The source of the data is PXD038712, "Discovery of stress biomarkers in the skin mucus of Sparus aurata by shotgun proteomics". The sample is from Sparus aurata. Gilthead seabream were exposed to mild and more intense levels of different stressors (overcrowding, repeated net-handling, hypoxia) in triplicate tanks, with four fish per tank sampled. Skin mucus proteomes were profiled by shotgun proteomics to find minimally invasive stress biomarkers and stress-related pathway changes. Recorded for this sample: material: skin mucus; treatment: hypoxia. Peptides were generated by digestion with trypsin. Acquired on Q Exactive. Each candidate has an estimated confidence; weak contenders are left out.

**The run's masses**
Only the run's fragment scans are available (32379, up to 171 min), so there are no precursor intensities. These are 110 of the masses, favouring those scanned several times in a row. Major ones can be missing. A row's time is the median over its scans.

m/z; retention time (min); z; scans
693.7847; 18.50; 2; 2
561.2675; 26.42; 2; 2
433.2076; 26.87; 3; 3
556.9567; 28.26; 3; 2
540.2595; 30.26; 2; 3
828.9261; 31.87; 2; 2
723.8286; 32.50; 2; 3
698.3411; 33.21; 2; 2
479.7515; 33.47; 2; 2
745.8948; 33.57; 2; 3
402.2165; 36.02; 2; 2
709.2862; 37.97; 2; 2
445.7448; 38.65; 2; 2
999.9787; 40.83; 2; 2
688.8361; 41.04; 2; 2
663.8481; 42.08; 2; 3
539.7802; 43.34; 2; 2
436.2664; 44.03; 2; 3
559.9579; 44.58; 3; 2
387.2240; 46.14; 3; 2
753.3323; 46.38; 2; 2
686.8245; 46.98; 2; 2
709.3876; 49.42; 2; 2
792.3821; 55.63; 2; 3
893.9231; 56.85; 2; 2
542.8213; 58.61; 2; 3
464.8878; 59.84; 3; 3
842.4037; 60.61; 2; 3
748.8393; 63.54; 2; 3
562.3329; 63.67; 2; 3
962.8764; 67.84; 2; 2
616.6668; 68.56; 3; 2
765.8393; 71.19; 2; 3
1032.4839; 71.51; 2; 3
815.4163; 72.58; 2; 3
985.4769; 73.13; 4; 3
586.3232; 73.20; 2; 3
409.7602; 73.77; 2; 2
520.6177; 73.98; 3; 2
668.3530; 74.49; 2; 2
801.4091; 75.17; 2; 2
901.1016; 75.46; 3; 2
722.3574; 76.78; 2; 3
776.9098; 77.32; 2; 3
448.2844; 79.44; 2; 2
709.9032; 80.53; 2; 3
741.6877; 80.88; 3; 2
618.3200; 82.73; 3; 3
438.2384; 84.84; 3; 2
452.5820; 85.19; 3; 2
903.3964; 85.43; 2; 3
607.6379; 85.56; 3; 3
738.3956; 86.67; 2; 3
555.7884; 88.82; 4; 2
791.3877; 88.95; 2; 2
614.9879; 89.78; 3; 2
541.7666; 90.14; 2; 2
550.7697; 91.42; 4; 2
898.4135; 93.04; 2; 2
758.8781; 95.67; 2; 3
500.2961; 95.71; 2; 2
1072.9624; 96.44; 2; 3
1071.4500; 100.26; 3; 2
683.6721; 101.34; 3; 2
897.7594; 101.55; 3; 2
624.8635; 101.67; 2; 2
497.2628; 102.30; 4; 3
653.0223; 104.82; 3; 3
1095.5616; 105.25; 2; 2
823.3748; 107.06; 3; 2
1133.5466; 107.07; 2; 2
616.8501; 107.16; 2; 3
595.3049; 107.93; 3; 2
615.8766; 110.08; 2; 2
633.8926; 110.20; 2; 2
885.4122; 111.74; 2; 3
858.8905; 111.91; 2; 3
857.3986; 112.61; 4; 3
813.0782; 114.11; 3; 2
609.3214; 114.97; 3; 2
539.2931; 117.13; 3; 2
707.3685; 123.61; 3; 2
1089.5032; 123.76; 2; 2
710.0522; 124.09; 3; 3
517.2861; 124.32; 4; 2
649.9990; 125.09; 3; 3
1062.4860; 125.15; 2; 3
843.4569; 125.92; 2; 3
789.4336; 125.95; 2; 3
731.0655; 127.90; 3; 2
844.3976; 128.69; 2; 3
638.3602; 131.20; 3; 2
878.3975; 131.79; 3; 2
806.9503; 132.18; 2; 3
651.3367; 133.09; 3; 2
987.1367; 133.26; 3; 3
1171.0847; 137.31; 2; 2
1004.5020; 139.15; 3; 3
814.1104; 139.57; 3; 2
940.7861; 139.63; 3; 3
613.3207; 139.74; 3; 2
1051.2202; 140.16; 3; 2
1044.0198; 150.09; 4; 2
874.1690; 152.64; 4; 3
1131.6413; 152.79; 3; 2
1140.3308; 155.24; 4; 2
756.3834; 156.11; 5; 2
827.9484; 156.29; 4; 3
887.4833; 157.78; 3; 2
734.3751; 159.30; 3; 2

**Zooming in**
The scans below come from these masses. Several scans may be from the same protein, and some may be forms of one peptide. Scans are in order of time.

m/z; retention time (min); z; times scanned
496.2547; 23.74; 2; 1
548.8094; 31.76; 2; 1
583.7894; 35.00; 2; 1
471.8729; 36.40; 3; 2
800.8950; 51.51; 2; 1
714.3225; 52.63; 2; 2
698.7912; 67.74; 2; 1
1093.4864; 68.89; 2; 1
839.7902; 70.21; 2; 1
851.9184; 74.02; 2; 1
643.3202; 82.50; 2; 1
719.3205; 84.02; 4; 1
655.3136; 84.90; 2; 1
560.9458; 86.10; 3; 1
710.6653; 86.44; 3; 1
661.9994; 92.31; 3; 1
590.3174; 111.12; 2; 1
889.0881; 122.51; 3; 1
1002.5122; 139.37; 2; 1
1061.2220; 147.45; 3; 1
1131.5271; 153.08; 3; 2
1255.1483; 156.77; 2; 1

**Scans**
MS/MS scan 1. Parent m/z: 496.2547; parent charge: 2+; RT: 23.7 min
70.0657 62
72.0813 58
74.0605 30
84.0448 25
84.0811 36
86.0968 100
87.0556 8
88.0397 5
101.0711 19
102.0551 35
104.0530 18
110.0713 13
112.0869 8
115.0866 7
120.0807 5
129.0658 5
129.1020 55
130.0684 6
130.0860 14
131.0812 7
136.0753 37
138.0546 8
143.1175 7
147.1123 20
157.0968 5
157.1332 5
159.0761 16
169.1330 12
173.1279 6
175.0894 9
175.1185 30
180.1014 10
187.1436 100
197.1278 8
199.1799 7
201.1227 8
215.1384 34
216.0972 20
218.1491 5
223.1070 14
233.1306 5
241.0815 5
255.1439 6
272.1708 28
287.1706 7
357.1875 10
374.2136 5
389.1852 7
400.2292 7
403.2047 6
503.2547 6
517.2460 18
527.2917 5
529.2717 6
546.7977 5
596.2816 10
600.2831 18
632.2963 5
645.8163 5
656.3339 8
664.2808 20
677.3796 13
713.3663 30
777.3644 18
Possible peptides:
* TLLM[Oxidation]NNNR (confidence 99%)
Protein: Small nuclear ribonucleoprotein polypeptide A' (SNRPA1, A0A671UBW3)
Ion assignments: 86.0968 imm(L/I); 187.1436 a2; 215.1384 b2; 175.1185 y1; 713.3663 y6-CH4SO; 74.0605 a1; 664.2808 y5; 517.2460 y4; 777.3644 y6; 104.0530 imm(M); 600.2831 y5-CH4SO; 357.1875 y6-CH4SO++; 197.1278 b2-H2O; 87.0556 imm(N); 112.0869 imm(R-NH3); 389.1852 y6++; 403.2047 y3
Probable co-eluting peptide: RQLEEAEEEAQR (3+), giving 374.2136 y3; 503.2547 y4; 527.2917 b4; 632.2963 y5; 656.3339 b5

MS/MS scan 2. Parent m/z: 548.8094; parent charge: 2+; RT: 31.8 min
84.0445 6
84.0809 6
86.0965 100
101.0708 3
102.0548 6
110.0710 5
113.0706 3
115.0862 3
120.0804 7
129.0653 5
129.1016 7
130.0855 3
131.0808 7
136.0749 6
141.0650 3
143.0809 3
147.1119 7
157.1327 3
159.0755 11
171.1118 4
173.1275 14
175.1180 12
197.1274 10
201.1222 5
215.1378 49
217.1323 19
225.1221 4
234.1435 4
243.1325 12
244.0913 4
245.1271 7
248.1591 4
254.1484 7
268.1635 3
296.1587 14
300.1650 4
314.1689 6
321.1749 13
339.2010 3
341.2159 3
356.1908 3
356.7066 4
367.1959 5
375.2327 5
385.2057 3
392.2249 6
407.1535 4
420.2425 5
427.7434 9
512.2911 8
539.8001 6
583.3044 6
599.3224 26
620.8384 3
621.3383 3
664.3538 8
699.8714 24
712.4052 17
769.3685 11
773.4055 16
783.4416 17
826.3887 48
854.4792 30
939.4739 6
Possible peptides:
* EIAALSHTVR (confidence 70%)
* EIAAISHTVR (confidence 30%)
Protein: Nuclear factor 7, brain-like (LOC115586062, A0A671U8U3)
Ion assignments, taking the likeliest candidate: 86.0965 imm(L/I); 215.1378 a2; 854.4792 y8; 599.3224 y5; 712.4052 y6; 783.4416 y7; 173.1275 internal LS-CO; 296.1587 b3-H2O; 175.1180 y1; 243.1325 b2; 427.7434 y8++; 512.2911 y4; 392.2249 y7++; 314.1689 b3; 102.0548 a1; 539.8001 p-H2O++; 84.0445 imm(E-H2O); 367.1959 b4-H2O; 110.0710 imm(H); 201.1222 internal LS; 375.2327 y3; 225.1221 b2-H2O; 356.7066 y6++; 300.1650 y5++; 385.2057 b4; 115.0862 internal AA-CO; 143.0809 internal AA

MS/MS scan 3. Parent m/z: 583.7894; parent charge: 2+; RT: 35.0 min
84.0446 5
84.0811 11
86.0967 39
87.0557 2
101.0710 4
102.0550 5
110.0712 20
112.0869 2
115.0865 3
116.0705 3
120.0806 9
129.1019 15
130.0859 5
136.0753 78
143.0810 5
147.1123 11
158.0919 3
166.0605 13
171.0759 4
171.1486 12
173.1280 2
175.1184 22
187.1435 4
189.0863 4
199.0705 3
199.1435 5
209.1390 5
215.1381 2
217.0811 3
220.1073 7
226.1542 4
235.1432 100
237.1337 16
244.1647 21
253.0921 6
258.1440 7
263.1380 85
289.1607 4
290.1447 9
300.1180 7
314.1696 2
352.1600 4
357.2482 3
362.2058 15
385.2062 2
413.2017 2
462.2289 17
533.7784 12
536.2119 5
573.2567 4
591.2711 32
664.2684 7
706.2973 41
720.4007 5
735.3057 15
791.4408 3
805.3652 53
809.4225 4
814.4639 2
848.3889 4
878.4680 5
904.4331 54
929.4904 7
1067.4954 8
Possible peptides:
* VYVVDEGTER (confidence 99%)
Protein: Gelsolin (GSN, A0A671YZN2)
Ion assignments: 235.1432 a2; 263.1380 b2; 136.0753 imm(Y); 904.4331 y8; 805.3652 y7; 706.2973 y6; 591.2711 y5; 175.1184 y1; 462.2289 y4; 362.2058 b3; 171.1486 internal VV-CO; 1067.4954 y9; 102.0550 imm(E); 199.1435 internal VV; 84.0446 imm(E-H2O); 573.2567 y5-H2O; 158.0919 y1-NH3; 112.0869 imm(R-NH3); 314.1696 internal VVD

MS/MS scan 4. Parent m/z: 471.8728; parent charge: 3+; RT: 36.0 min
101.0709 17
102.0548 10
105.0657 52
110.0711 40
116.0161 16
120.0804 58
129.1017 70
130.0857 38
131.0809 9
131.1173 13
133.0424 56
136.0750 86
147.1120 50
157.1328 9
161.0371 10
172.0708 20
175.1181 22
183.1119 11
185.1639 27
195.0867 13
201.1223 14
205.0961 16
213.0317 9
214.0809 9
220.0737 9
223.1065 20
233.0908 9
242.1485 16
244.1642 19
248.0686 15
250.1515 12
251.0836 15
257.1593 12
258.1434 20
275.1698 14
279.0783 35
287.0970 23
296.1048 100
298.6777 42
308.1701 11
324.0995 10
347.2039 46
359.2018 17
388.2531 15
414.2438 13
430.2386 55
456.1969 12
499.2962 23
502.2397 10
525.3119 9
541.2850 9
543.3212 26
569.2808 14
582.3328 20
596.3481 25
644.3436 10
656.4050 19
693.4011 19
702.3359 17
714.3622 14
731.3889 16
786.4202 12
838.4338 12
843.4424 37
Possible peptides:
* C[Carbamidomethyl]YSC[Carbamidomethyl]GGFGHIQK (confidence 99%)
Protein: CCHC-type zinc finger, nucleic acid binding protein a (ZCCHC13, A0A671VZK3)
Ion assignments: 296.1048 a2; 136.0750 imm(Y); 129.1017 y1-H2O; 120.0804 imm(F); 133.0424 a1; 147.1120 y1; 110.0711 imm(H); 130.0857 y1-NH3; 843.4424 y8; 582.3328 y5; 258.1434 y2-NH3; 101.0709 imm(Q); 388.2531 y3; 275.1698 y2; 257.1593 y2-H2O; 786.4202 y7; 308.1701 internal GHI; 502.2397 y9++; 324.0995 b2; 525.3119 y4

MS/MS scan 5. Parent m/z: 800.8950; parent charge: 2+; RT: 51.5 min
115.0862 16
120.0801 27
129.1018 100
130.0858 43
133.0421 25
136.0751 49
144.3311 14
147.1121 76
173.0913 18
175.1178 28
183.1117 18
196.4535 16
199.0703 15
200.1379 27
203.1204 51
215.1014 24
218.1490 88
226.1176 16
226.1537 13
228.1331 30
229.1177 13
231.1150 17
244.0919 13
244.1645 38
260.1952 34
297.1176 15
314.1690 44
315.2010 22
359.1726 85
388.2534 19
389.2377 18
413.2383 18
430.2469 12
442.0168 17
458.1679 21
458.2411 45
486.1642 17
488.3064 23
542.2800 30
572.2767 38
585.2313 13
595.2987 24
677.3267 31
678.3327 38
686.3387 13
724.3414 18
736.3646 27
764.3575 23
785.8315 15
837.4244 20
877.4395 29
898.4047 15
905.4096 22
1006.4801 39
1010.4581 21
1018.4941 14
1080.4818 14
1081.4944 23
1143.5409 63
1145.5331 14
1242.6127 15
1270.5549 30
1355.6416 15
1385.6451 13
Possible peptides:
* MVQVHELSC[Carbamidomethyl]EGIAK (confidence 99%)
Protein: Protein transport protein SEC23 (SEC23B, A0A671TXD4)
Ion assignments: 129.1018 y1-H2O; 218.1490 y2; 359.1726 b3; 147.1121 y1; 1143.5409 y10; 203.1204 a2; 458.2411 b4; 130.0858 y1-NH3; 1006.4801 y9; 572.2767 y10++; 677.3267 y6; 228.1331 internal VQ; 1270.5549 b11; 877.4395 y8; 200.1379 y2-H2O; 133.0421 imm(C(cam)); 595.2987 b5; 764.3575 y7; 837.4244 b7; 388.2534 y4; 724.3414 b6; 231.1150 b2; 1242.6127 y11; 430.2469 a4

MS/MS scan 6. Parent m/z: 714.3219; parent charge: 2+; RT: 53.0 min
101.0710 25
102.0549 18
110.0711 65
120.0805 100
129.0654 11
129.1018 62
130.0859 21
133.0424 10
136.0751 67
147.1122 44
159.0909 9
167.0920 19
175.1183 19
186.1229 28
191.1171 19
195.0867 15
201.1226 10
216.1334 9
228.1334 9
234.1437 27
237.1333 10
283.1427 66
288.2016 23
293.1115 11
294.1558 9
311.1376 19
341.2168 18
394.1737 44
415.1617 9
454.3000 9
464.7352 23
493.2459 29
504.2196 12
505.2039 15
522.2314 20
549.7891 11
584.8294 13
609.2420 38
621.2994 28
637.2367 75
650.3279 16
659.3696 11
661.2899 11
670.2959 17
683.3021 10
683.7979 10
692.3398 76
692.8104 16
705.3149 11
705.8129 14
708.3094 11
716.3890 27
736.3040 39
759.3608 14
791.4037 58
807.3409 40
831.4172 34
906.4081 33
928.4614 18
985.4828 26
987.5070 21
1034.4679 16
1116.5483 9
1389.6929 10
Possible peptides:
* C[Pyro-carbamidomethyl]GEIGHVAVQC[Carbamidomethyl]SK (confidence 70%)
Protein: CCHC-type zinc finger, nucleic acid binding protein a (ZCCHC13, A0A671VZK3), if the peptide is right
Ion assignments: 692.3398 y6; 637.2367 b6; 110.0711 imm(H); 129.1018 y1-H2O; 791.4037 y7; 147.1122 y1; 394.1737 y3; 807.3409 b8; 736.3040 b7; 609.2420 a6; 906.4081 b9; 493.2459 y9++; 621.2994 y5; 234.1437 y2; 985.4828 y9; 101.0710 imm(Q); 464.7352 y8++; 130.0859 y1-NH3; 522.2314 y4; 167.0920 internal GH-CO; 928.4614 y8; 102.0549 imm(E); 1034.4679 b10; 505.2039 y4-NH3; 195.0867 internal GH; 705.8129 p-NH3++; 504.2196 y4-H2O; 708.3094 a7; 549.7891 y10++; 705.3149 p-H2O++; 133.0424 imm(C(cam)); 237.1333 internal HV; 228.1334 internal VQ; 216.1334 y2-H2O; 294.1558 internal GHV

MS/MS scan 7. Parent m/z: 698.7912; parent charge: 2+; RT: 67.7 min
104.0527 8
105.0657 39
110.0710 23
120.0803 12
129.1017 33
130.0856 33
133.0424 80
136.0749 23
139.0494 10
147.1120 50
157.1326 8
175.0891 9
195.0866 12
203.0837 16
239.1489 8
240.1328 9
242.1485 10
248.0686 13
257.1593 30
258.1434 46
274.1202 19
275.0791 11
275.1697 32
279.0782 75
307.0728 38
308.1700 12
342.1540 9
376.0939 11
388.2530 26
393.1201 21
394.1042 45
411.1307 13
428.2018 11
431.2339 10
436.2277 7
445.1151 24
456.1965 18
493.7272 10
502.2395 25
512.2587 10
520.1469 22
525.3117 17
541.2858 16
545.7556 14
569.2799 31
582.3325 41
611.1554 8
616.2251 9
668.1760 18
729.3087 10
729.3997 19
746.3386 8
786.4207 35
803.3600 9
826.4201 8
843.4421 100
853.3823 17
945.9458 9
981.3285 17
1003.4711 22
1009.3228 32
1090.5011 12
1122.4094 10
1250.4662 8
Against scan 4, the neutral mass is about 17.03 Da lighter. Shared peaks include that scan's y1, y2, y3, y4, y5, y7, y8 and y9++. Shifted by that mass: that scan's b2 to 307.0728.
Possible peptides:
* C[Pyro-carbamidomethyl]YSC[Carbamidomethyl]GGFGHIQK (confidence 75%)
Protein: CCHC-type zinc finger, nucleic acid binding protein a (ZCCHC13, A0A671VZK3), if the peptide is right
Ion assignments: 843.4421 y8; 133.0424 imm(C(cam)); 279.0782 a2; 147.1120 y1; 258.1434 y2-NH3; 394.1042 b3; 582.3325 y5; 307.0728 b2; 786.4207 y7; 130.0856 y1-NH3; 129.1017 y1-H2O; 275.1697 y2; 1009.3228 b9; 257.1593 y2-H2O; 388.2530 y3; 502.2395 y9++; 136.0749 imm(Y); 110.0710 imm(H); 1003.4711 y9; 393.1201 internal YSC[Carbamidomethyl]-H2O; 729.3997 y6; 668.1760 b6; 525.3117 y4; 981.3285 a9; 545.7556 y10++; 411.1307 internal YSC[Carbamidomethyl]; 248.0686 internal SC[Carbamidomethyl]; 308.1700 internal GHI; 195.0866 internal GH; 120.0803 imm(F); 1090.5011 y10; 275.0791 internal C[Carbamidomethyl]GG; 376.0939 b3-H2O; 242.1485 internal IQ; 493.7272 y9-NH3++; 1122.4094 b10; 342.1540 internal FGH; 611.1554 b5; 1250.4662 b11; 826.4201 y8-NH3; 436.2277 internal GHIQ

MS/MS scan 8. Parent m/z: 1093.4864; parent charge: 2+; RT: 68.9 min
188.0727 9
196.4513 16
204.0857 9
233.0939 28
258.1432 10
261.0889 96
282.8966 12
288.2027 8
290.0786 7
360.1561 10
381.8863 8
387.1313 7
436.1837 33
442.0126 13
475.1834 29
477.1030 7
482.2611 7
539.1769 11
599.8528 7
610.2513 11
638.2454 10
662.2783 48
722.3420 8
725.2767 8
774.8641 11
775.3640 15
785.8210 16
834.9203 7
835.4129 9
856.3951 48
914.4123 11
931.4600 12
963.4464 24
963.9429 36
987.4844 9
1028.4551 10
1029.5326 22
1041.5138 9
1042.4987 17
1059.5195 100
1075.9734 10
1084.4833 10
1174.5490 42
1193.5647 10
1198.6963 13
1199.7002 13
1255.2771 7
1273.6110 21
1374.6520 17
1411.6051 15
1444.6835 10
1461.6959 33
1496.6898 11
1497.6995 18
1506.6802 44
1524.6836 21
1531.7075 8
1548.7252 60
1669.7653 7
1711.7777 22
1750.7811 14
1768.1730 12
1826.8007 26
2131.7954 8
Possible peptides:
* MEVDYSSTVDQRLPEC[Carbamidomethyl]EK (confidence 99%)
Protein: 26S proteasome non-ATPase regulatory subunit 12 (PSMD12, A0A2R2YUM9)
Ion assignments: 1059.5195 y8; 261.0889 b2; 1548.7252 y13; 856.3951 y14++; 662.2783 y5; 1506.6802 b13-H2O; 1174.5490 y9; 963.9429 y16++ isotope; 436.1837 y3; 1461.6959 y12; 475.1834 b4; 233.0939 a2; 1826.8007 y15; 963.4464 y16++; 1711.7777 y14; 1524.6836 b13; 1273.6110 y10; 1497.6995 a13 isotope; 1042.4987 y8-NH3; 1374.6520 y11; 1411.6051 b12; 775.3640 y6; 1750.7811 b15; 931.4600 y7; 1496.6898 a13; 610.2513 a5; 774.8641 y13++; 1084.4833 p-H2O++; 258.1432 y2-H2O; 360.1561 b3; 638.2454 b5; 1041.5138 y8-H2O; 725.2767 b6; 722.3420 y12-H2O++; 1531.7075 y13-NH3; 290.0786 internal EC[Carbamidomethyl]; 387.1313 internal PEC[Carbamidomethyl]

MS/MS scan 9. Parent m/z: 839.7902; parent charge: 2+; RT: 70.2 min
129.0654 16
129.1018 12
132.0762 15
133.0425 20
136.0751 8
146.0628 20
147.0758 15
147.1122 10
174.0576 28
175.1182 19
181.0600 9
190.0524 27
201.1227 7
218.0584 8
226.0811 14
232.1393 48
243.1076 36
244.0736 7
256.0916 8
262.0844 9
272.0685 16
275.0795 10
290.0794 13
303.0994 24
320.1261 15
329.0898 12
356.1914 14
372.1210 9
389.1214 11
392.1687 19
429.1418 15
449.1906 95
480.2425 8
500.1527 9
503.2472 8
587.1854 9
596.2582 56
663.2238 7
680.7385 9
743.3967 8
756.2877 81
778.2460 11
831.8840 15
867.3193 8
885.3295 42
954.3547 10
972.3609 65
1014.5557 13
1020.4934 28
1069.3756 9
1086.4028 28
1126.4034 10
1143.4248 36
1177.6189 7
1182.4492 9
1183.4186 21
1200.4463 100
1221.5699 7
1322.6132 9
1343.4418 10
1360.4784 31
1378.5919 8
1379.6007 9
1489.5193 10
Possible peptides:
* [Acetyl]-M[Oxidation]EC[Carbamidomethyl]GGNSEC[Carbamidomethyl]FGC[Carbamidomethyl]GR (confidence 99%)
Protein: CCHC-type zinc finger, nucleic acid binding protein a (ZCCHC13, A0A671VZK3)
Ion assignments: 1200.4463 y11; 449.1906 y4; 756.2877 y6; 972.3609 y8; 596.2582 y5; 232.1393 y2; 885.3295 y7; 1143.4248 y10; 1360.4784 y12; 1086.4028 y9; 190.0524 b1; 1183.4186 y11-NH3; 133.0425 imm(C(cam)); 392.1687 y3; 175.1182 y1; 272.0685 internal EC[Carbamidomethyl]-H2O; 290.0794 internal EC[Carbamidomethyl]; 389.1214 internal C[Carbamidomethyl]GGN; 1489.5193 y13; 954.3547 y8-H2O; 1343.4418 y12-NH3; 275.0795 internal C[Carbamidomethyl]GG; 1126.4034 y10-NH3; 680.7385 y12++; 1069.3756 y9-NH3; 262.0844 internal EC[Carbamidomethyl]-CO; 867.3193 y7-H2O; 218.0584 internal C[Carbamidomethyl]G

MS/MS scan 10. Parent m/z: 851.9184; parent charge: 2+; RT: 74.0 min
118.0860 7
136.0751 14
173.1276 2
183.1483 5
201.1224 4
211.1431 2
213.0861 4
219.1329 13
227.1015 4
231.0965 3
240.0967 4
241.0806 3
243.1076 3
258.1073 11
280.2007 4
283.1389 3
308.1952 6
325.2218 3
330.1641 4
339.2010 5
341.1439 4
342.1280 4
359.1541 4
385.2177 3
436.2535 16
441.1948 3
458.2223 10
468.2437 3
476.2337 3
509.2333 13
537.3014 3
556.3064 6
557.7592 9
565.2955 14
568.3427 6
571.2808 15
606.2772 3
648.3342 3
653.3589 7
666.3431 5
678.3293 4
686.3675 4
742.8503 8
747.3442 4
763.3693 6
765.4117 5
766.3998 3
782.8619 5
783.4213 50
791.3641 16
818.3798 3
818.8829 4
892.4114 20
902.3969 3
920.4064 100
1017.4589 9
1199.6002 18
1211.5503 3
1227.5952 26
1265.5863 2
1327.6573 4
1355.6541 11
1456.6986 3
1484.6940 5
Possible peptides:
* VERADGYEPPIQETV (confidence 99%)
Protein: Small ribosomal subunit protein eS1 (RPS3A, A0A671TUS6)
Ion assignments: 920.4064 b8; 783.4213 y7; 1227.5952 b11; 892.4114 a8; 1199.6002 a11; 436.2535 internal PPIQ; 791.3641 b7; 571.2808 b5; 136.0751 imm(Y); 565.2955 internal PPIQE; 219.1329 y2; 509.2333 b9++; 258.1073 internal QE; 1355.6541 b12; 458.2223 y4-H2O; 1017.4589 b9; 557.7592 b10++; 742.8503 b13++; 118.0860 y1; 308.1952 internal PPI; 763.3693 a7; 339.2010 internal PIQ; 1484.6940 b13; 666.3431 internal PPIQET; 183.1483 internal PI-CO; 765.4117 y7-H2O; 678.3293 b12++; 359.1541 internal QET; 213.0861 internal ET-H2O; 227.1015 internal EP; 341.1439 internal QET-H2O; 330.1641 y3-H2O; 1327.6573 a12; 686.3675 y6; 240.0967 internal QE-H2O; 201.1224 a2; 476.2337 y4; 766.3998 y7-NH3; 231.0965 internal ET; 1456.6986 y13-H2O; 902.3969 b8-H2O; 468.2437 internal PIQE; 385.2177 b3; 211.1431 internal PI

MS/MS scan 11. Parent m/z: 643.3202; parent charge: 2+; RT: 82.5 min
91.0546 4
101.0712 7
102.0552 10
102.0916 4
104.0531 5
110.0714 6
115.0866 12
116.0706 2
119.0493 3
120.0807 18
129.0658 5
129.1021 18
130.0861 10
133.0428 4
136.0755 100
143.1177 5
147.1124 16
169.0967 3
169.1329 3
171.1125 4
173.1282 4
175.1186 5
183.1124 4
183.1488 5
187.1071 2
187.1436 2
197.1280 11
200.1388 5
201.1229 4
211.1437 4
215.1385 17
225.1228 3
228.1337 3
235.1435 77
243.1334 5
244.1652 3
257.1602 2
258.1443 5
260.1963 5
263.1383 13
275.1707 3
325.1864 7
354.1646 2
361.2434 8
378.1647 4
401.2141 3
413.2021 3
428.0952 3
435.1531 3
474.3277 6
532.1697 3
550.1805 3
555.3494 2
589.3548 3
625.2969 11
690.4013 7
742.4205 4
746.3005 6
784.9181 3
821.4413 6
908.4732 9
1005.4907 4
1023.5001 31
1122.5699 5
Possible peptides:
* YVDSMTDLTIK (confidence 99%)
Protein: 26S proteasome non-ATPase regulatory subunit 12 (PSMD12, A0A2R2YUM9)
Ion assignments: 136.0755 imm(Y); 235.1435 a2; 1023.5001 y9; 129.1021 y1-H2O; 215.1385 internal LT; 147.1124 y1; 263.1383 b2; 197.1280 internal LT-H2O; 130.0861 y1-NH3; 908.4732 y8; 361.2434 y3; 690.4013 y6; 821.4413 y7; 474.3277 y4; 260.1963 y2; 104.0531 imm(M); 1122.5699 y10; 378.1647 b3; 1005.4907 y9-H2O; 589.3548 y5; 435.1531 internal DSMT; 187.1436 internal LT-CO

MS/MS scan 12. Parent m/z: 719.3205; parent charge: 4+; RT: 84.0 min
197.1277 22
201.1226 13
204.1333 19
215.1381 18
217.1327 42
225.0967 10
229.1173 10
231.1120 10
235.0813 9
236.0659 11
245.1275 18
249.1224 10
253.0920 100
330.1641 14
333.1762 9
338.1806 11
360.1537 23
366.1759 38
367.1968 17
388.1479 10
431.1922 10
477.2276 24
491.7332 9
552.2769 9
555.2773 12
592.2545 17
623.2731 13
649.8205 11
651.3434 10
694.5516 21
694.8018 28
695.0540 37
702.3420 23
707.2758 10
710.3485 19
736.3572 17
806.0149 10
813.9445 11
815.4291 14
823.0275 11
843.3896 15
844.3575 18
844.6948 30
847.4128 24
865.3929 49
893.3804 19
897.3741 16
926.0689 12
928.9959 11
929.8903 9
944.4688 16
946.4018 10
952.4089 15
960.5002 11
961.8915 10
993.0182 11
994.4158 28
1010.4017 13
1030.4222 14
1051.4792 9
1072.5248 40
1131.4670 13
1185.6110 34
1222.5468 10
Possible peptides:
* VPFDAATLHESSAM[Oxidation]AAQHGMVDDGSGEK (confidence 80%)
* VPFDAATLHESSAMAAQHGM[Oxidation]VDDGSGEK (confidence 10%)
Protein: Gelsolin (GSN, A0A671YZN2)
Ion assignments, taking the likeliest candidate: 695.0540 y27++++ 2nd isotope; 844.6948 y25+++ isotope; 694.8018 y27++++ isotope; 994.4158 y10; 477.2276 y5; 702.3420 b7; 360.1537 internal PFD; 197.1277 b2; 694.5516 y27++++; 893.3804 y26+++; 844.3575 y25+++; 592.2545 y6; 897.3741 y18++; 815.4291 b8; 1030.4222 y20++; 1131.4670 y11; 806.0149 y24+++; 431.1922 internal PFDA; 707.2758 y7; 961.8915 y19++; 333.1762 y3; 929.8903 y19-CH4SO++

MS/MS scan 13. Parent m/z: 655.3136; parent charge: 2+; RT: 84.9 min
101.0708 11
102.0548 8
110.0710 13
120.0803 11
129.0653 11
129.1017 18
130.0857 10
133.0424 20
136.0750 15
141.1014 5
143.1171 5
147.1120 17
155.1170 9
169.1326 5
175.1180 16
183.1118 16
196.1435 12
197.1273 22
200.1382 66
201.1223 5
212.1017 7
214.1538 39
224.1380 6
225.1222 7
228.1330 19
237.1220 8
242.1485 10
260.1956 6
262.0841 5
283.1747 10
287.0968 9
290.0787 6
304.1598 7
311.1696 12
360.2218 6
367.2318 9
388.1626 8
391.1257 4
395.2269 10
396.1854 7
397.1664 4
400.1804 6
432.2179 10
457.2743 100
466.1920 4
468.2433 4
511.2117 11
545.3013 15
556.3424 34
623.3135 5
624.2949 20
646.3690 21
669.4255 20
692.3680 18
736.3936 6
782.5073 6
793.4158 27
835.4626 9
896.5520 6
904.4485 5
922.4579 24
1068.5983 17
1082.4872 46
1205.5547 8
Possible peptides:
* NLC[Carbamidomethyl]ETFLQER (confidence 99%)
Protein: Nuclear factor 7, brain-like (LOC115586062, A0A671U8U3)
Ion assignments: 200.1382 a2; 1082.4872 y8; 793.4158 y6; 922.4579 y7; 133.0424 imm(C(cam)); 228.1330 b2; 692.3680 y5; 175.1180 y1; 545.3013 y4; 120.0803 imm(F); 101.0708 imm(Q); 432.2179 y3; 102.0548 imm(E); 388.1626 b3; 304.1598 y2; 904.4485 y7-H2O; 391.1257 internal C[Carbamidomethyl]ET
Probable co-eluting peptide: QIGDNLIVPGGVK (2+), giving 147.1120 y1; 242.1485 b2; 360.2218 y4; 457.2743 y5; 556.3424 y6; 669.4255 y7; 782.5073 y8; 896.5520 y9; 1068.5983 y11

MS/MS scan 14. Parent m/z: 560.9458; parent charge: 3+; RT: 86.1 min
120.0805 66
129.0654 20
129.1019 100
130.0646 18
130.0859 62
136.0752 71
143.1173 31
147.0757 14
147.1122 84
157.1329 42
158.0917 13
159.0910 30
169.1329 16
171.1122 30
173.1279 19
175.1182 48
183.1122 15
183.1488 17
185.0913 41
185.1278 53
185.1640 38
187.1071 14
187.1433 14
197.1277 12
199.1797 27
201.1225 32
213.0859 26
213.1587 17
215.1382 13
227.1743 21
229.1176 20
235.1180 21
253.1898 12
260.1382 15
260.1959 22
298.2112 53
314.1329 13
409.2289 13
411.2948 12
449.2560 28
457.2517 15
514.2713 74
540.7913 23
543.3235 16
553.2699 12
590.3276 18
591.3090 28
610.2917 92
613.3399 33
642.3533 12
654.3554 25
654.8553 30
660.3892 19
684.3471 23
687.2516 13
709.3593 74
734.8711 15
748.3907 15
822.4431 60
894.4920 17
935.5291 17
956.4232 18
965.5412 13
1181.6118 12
Possible peptides:
* DPTWSETGDRYLLK (confidence 99%)
Protein: PAN2-PAN3 deadenylation complex subunit PAN3 (PAN3, A0A671TY44)
Ion assignments: 129.1019 y1-H2O; 147.1122 y1; 136.0752 imm(Y); 130.0859 y1-NH3; 185.0913 a2; 159.0910 imm(W); 591.3090 y10++; 213.0859 b2; 684.3471 y11++; 260.1959 y2; 734.8711 y12++; 187.1433 y3++; 314.1329 b3; 965.5412 y8; 1181.6118 y10

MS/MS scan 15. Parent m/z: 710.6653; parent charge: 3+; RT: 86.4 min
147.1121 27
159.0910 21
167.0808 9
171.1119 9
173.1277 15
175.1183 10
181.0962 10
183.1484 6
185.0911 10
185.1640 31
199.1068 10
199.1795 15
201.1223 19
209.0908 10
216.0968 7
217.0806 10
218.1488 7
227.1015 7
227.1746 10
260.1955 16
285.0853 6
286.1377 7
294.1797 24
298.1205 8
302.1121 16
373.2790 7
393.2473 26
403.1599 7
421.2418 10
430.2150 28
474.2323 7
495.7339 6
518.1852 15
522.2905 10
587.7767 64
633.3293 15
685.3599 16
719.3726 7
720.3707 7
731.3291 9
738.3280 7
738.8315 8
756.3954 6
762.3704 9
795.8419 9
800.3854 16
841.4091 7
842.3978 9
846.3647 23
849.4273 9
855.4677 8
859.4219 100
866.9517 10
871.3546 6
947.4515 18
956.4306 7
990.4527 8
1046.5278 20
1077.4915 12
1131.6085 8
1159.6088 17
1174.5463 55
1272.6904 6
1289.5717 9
Possible peptides:
* EPLVTDWDPSMPESERNK (confidence 99%)
Protein: HLA class II histocompatibility antigen, DRB1-4 beta chain-like (LOC115577687, A0A671TU64)
Ion assignments: 859.4219 y7; 587.7767 y10++; 1174.5463 y10; 430.2150 y7++; 147.1121 y1; 846.3647 y14++; 159.0910 imm(W); 201.1223 internal VT; 302.1121 internal DW; 173.1277 internal VT-CO; 633.3293 y5; 518.1852 internal TDWD; 1077.4915 y9; 199.1068 a2; 217.0806 internal TD; 209.0908 b2-H2O; 421.2418 b4-H2O; 185.0911 internal PS; 522.2905 b5-H2O; 795.8419 y13++; 842.3978 y7-NH3; 167.0808 internal PS-H2O; 1289.5717 y11; 762.3704 y6; 738.8315 y12++ isotope; 990.4527 y8; 956.4306 b8; 738.3280 y12++; 841.4091 b7; 227.1015 b2; 403.1599 internal TDW; 495.7339 y8++
Probable co-eluting peptide: AAC[Carbamidomethyl]PELDNPPLVVAPNQQAK (3+), giving 218.1488 y2; 685.3599 y6; 756.3954 y7; 855.4677 y8; 871.3546 b8

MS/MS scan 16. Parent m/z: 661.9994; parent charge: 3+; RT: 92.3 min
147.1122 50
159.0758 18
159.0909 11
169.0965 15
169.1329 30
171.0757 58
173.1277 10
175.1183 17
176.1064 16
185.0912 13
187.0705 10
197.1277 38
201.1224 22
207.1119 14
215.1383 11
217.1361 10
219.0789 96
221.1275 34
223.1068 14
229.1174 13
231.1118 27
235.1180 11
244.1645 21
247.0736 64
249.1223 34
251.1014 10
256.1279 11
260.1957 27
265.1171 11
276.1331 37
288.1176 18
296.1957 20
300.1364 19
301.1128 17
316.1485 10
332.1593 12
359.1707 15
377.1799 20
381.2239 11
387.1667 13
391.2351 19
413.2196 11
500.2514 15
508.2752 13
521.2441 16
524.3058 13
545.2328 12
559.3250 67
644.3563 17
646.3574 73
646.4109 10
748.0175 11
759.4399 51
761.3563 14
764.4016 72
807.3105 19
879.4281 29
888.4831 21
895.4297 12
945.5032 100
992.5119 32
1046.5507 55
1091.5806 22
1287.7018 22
Possible peptides:
* DMVSYTPVVLDPNTAHPK (confidence 99%)
Protein: a variant or close relative of Nuclear factor 7, brain-like (LOC115586062, A0A671U8U3)
Ion assignments: 219.0789 a2; 764.4016 y7; 247.0736 b2; 147.1122 y1; 992.5119 y9; 879.4281 y8; 1287.7018 y12; 1091.5806 y10; 244.1645 y2; 296.1957 internal PVV; 644.3563 y12++; 521.2441 internal PNTAH; 524.3058 internal PVVLD; 381.2239 y3
Probable co-eluting peptide: GAFTGEISPAMIK (2+), giving 260.1957 y2; 276.1331 b3; 377.1799 b4; 391.2351 y3; 559.3250 y5; 646.3574 y6; 759.4399 y7; 888.4831 y8; 945.5032 y9; 1046.5507 y10

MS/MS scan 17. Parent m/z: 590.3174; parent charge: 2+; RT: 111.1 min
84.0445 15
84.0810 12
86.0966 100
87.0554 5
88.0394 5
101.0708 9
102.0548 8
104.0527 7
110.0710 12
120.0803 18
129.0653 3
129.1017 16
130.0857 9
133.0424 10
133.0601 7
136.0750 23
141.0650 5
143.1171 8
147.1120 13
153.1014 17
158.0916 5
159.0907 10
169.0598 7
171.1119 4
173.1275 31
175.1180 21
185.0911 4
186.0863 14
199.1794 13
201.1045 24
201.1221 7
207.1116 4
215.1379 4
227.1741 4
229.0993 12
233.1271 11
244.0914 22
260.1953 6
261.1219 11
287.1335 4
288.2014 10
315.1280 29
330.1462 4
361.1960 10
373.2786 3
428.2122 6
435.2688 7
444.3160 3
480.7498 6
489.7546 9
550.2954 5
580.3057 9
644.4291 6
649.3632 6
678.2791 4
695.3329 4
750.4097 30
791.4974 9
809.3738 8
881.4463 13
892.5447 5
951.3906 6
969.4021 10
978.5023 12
Possible peptides: none found
Part of the spectrum fits: ANTTFSLALLK (2+), giving 147.1120 y1; 186.0863 b2; 260.1953 y2; 287.1335 b3; 373.2786 y3; 444.3160 y4; 791.4974 y7; 892.5447 y8

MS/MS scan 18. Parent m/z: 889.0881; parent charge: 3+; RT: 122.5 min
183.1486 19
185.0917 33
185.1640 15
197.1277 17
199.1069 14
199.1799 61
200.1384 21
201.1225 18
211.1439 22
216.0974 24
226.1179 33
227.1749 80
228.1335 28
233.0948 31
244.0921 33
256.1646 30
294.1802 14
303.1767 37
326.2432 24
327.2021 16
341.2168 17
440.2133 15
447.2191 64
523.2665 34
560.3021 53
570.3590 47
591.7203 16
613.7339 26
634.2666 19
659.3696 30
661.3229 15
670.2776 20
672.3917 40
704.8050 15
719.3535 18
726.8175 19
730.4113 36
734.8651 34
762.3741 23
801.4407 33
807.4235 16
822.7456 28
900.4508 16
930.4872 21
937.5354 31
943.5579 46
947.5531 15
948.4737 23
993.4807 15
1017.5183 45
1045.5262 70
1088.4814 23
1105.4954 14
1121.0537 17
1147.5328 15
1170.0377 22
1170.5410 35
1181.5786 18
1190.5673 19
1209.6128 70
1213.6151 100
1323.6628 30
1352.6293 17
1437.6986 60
Possible peptides:
* ISQSQSVFGSGSFGDYSEAAVIGNEK picked at isotope +1 (confidence 90%)
Protein: Keratin 99 (LOC115581206, A0A671TU92) (or a close relative)
Ion assignments: 447.2191 y4; 560.3021 y5; 1017.5183 y10; 730.4113 y7; 801.4407 y8; 659.3696 y6; 930.4872 y9; 201.1225 b2; 1352.6293 y13; 1147.5328 b12-H2O

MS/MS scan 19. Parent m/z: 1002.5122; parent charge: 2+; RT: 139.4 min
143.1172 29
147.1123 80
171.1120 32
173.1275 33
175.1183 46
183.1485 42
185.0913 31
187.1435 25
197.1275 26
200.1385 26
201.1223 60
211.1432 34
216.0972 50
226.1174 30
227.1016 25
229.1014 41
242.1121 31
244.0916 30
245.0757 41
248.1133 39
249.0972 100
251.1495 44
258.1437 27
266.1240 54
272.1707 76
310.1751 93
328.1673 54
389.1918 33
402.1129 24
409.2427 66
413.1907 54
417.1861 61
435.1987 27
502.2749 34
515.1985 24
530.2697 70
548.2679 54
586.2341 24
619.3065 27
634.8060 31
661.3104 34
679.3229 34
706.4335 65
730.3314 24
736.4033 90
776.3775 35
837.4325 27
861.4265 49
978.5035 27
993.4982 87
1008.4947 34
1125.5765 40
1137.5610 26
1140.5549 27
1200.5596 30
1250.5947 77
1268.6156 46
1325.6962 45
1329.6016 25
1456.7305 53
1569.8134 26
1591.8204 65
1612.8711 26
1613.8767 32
Possible peptides:
* EPAHLMSLFGGQPMVVYK (confidence 99%)
Protein: Gelsolin (GSN, A0A671YZN2)
Ion assignments: 310.1751 y2; 736.4033 y6; 993.4982 p-H2O++; 147.1123 y1; 1250.5947 b12-H2O; 530.2697 b5-H2O; 409.2427 y3; 417.1861 b4-H2O; 201.1223 internal SL; 328.1673 internal PMV; 1456.7305 y13; 861.4265 b8-H2O; 1268.6156 b12; 1325.6962 y12; 251.1495 internal HL; 229.1014 internal PM; 1125.5765 y10; 1008.4947 b9-H2O; 679.3229 b6; 661.3104 b6-H2O; 173.1275 internal SL-CO; 634.8060 b12++; 226.1174 internal QP; 1140.5549 b11; 978.5035 y9; 435.1987 b4; 1569.8134 y14; 227.1016 b2

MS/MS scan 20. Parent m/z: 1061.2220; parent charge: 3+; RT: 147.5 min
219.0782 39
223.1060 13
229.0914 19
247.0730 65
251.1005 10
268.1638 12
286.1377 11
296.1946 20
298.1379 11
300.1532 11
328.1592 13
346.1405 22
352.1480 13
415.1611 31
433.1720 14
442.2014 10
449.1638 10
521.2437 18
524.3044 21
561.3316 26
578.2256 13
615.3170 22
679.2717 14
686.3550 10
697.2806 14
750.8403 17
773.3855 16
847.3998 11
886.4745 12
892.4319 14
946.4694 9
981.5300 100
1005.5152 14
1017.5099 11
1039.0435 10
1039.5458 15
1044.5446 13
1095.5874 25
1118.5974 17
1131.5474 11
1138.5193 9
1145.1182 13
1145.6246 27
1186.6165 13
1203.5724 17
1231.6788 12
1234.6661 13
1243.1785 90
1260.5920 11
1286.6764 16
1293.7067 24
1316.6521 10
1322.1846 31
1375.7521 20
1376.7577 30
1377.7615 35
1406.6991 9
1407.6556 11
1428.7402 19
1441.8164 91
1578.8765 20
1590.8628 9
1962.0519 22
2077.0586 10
Possible peptides:
* DMVSYTPVVLDPNTAHPILILSEDLSSVR (confidence 70%)
* DMVSYTPVVLDPNTAHPLLILSEDLSSVR (confidence 30%)
Protein: a variant or close relative of Nuclear factor 7, brain-like (LOC115586062, A0A671U8U3)
Ion assignments, taking the likeliest candidate: 981.5300 y18++; 1441.8164 y13; 1243.1785 y23++; 247.0730 b2; 219.0782 a2; 415.1611 b4-H2O; 1145.6246 y21++ isotope; 561.3316 y5; 1095.5874 y20++; 1293.7067 y24++; 1962.0519 y18; 346.1405 b3; 524.3044 internal PVVLD; 296.1946 internal PVV; 1578.8765 y14; 521.2437 internal PNTAH; 1118.5974 y10; 1039.5458 y19++ isotope; 679.2717 b6-H2O; 697.2806 b6; 892.4319 y8; 1005.5152 y9; 433.1720 b4; 223.1060 internal SY-CO; 1145.1182 y21++; 578.2256 b5-H2O; 1234.6661 y23-NH3++; 352.1480 internal SYT; 1231.6788 y11; 1039.0435 y19++; 251.1005 internal SY

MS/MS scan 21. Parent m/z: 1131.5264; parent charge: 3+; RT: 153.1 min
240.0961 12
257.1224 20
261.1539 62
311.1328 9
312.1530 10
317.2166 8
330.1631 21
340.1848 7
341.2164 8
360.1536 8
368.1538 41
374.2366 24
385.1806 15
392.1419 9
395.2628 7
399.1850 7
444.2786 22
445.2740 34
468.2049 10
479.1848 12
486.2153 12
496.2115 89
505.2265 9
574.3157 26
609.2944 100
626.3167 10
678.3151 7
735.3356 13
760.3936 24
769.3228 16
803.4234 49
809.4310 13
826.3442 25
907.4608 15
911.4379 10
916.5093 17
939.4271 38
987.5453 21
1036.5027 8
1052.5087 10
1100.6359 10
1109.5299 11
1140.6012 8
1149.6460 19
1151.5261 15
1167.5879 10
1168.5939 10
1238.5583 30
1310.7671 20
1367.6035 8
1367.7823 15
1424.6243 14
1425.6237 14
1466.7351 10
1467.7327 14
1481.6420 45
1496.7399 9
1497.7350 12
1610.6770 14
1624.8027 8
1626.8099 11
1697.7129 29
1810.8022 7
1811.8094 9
Possible peptides:
* [Gln->pyro-Glu]-QGAQQLC[Carbamidomethyl]GILGVSASELSEGGESDEFWEALGGK (confidence 99%)
Protein: Gelsolin (GSN, A0A671YZN2)
Ion assignments: 609.2944 b6; 496.2115 b5; 261.1539 y3; 1481.6420 y14; 368.1538 b4; 939.4271 b9; 445.2740 y5; 1238.5583 y11; 1697.7129 y16; 574.3157 y6; 826.3442 b8; 760.3936 y7; 374.2366 y4; 330.1631 internal SEL; 257.1224 internal QQ; 769.3228 b7; 907.4608 y8; 385.1806 internal GAQQ; 1151.5261 y10; 1425.6237 y13 isotope; 1610.6770 y15; 1424.6243 y13; 240.0961 b3; 479.1848 b5-NH3; 1109.5299 b11; 312.1530 internal SEL-H2O; 911.4379 a9; 1052.5087 b10; 392.1419 internal DEF; 1811.8094 y17 isotope; 1367.6035 y12; 1036.5027 y9; 341.2164 internal GILG; 1810.8022 y17

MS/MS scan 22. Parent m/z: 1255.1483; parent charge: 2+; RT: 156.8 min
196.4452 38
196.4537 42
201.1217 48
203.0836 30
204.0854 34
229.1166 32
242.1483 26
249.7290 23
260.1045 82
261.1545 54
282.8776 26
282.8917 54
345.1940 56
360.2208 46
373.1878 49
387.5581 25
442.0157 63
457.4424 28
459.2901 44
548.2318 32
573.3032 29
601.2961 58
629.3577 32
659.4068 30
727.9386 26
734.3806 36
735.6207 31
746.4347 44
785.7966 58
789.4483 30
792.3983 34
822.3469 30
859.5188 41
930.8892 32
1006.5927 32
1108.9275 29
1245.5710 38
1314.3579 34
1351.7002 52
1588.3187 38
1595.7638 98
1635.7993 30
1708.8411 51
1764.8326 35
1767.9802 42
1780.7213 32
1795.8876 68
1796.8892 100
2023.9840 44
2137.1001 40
Possible peptides:
* MAGLLDLSIDESEEFLSSLVVNK (confidence 90%)
Protein: 26S proteasome non-ATPase regulatory subunit 12 (PSMD12, A0A2R2YUM9)
Ion assignments: 1796.8892 y16 isotope; 1595.7638 y14; 260.1045 b3; 1795.8876 y16; 601.2961 b6; 345.1940 a4; 261.1545 y2; 1351.7002 y12; 1708.8411 y15; 373.1878 b4; 201.1217 internal LS; 360.2208 y3; 459.2901 y4; 746.4347 y7; 2023.9840 y18; 859.5188 y8; 2137.1001 y19; 1006.5927 y9; 229.1166 internal LD; 203.0836 b2; 659.4068 y6; 573.3032 a6; 242.1483 internal AGL

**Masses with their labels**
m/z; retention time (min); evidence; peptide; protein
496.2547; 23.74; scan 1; TLLM[Oxidation]NNNR; SNRPA1
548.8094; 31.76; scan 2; EIAALSHTVR (I or L uncertain); Nuclear factor 7, brain-like (A0A671U8U3)
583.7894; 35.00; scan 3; VYVVDEGTER; GSN
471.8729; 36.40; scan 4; C[Carbamidomethyl]YSC[Carbamidomethyl]GGFGHIQK; ZCCHC13
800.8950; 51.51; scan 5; MVQVHELSC[Carbamidomethyl]EGIAK; SEC23B
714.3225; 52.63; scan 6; C[Pyro-carbamidomethyl]GEIGHVAVQC[Carbamidomethyl]SK (uncertain); ZCCHC13, if the peptide is right
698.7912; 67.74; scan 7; C[Pyro-carbamidomethyl]YSC[Carbamidomethyl]GGFGHIQK (uncertain); ZCCHC13, if the peptide is right
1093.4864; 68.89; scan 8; MEVDYSSTVDQRLPEC[Carbamidomethyl]EK; PSMD12
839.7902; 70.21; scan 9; [Acetyl]-M[Oxidation]EC[Carbamidomethyl]GGNSEC[Carbamidomethyl]FGC[Carbamidomethyl]GR; ZCCHC13
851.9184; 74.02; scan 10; VERADGYEPPIQETV; RPS3A
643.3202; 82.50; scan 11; YVDSMTDLTIK; PSMD12
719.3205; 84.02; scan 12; VPFDAATLHESSAM[Oxidation]AAQHGMVDDGSGEK (site uncertain); GSN
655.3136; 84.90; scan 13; NLC[Carbamidomethyl]ETFLQER; Nuclear factor 7, brain-like (A0A671U8U3)
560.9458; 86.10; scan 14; DPTWSETGDRYLLK; PAN3
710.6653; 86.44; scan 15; EPLVTDWDPSMPESERNK; HLA class II histocompatibility antigen, DRB1-4 beta chain-like (A0A671TU64)
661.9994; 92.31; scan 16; DMVSYTPVVLDPNTAHPK; a variant or close relative of Nuclear factor 7, brain-like (A0A671U8U3)
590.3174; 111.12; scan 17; unassigned; -
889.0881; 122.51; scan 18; ISQSQSVFGSGSFGDYSEAAVIGNEK picked at isotope +1; Keratin 99 (A0A671TU92) (or a close relative)
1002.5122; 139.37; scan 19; EPAHLMSLFGGQPMVVYK; GSN
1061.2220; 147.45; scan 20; DMVSYTPVVLDPNTAHPILILSEDLSSVR (I or L uncertain); a variant or close relative of Nuclear factor 7, brain-like (A0A671U8U3)
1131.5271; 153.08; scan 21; [Gln->pyro-Glu]-QGAQQLC[Carbamidomethyl]GILGVSASELSEGGESDEFWEALGGK; GSN
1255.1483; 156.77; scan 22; MAGLLDLSIDESEEFLSSLVVNK; PSMD12

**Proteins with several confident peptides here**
- Scans 2, 13, 16 and 20: 4 peptides of Nuclear factor 7, brain-like (LOC115586062, A0A671U8U3) or of its close relatives.
- Scans 3, 12, 19 and 21: 4 peptides of Gelsolin (GSN, A0A671YZN2). These scans cover residues 247-256, 409-436, 520-537 and 605-637 of its 770 residues.
- Scans 4 and 9: 2 peptides of CCHC-type zinc finger, nucleic acid binding protein a (ZCCHC13, A0A671VZK3). These scans cover residues 1-14 and 112-123 of its 170 residues. Scans 6 and 7 may belong here too.
- Scans 8, 11 and 22: 3 peptides of 26S proteasome non-ATPase regulatory subunit 12 (PSMD12, A0A2R2YUM9). These scans cover residues 16-33, 111-121 and 378-400 of its 456 residues.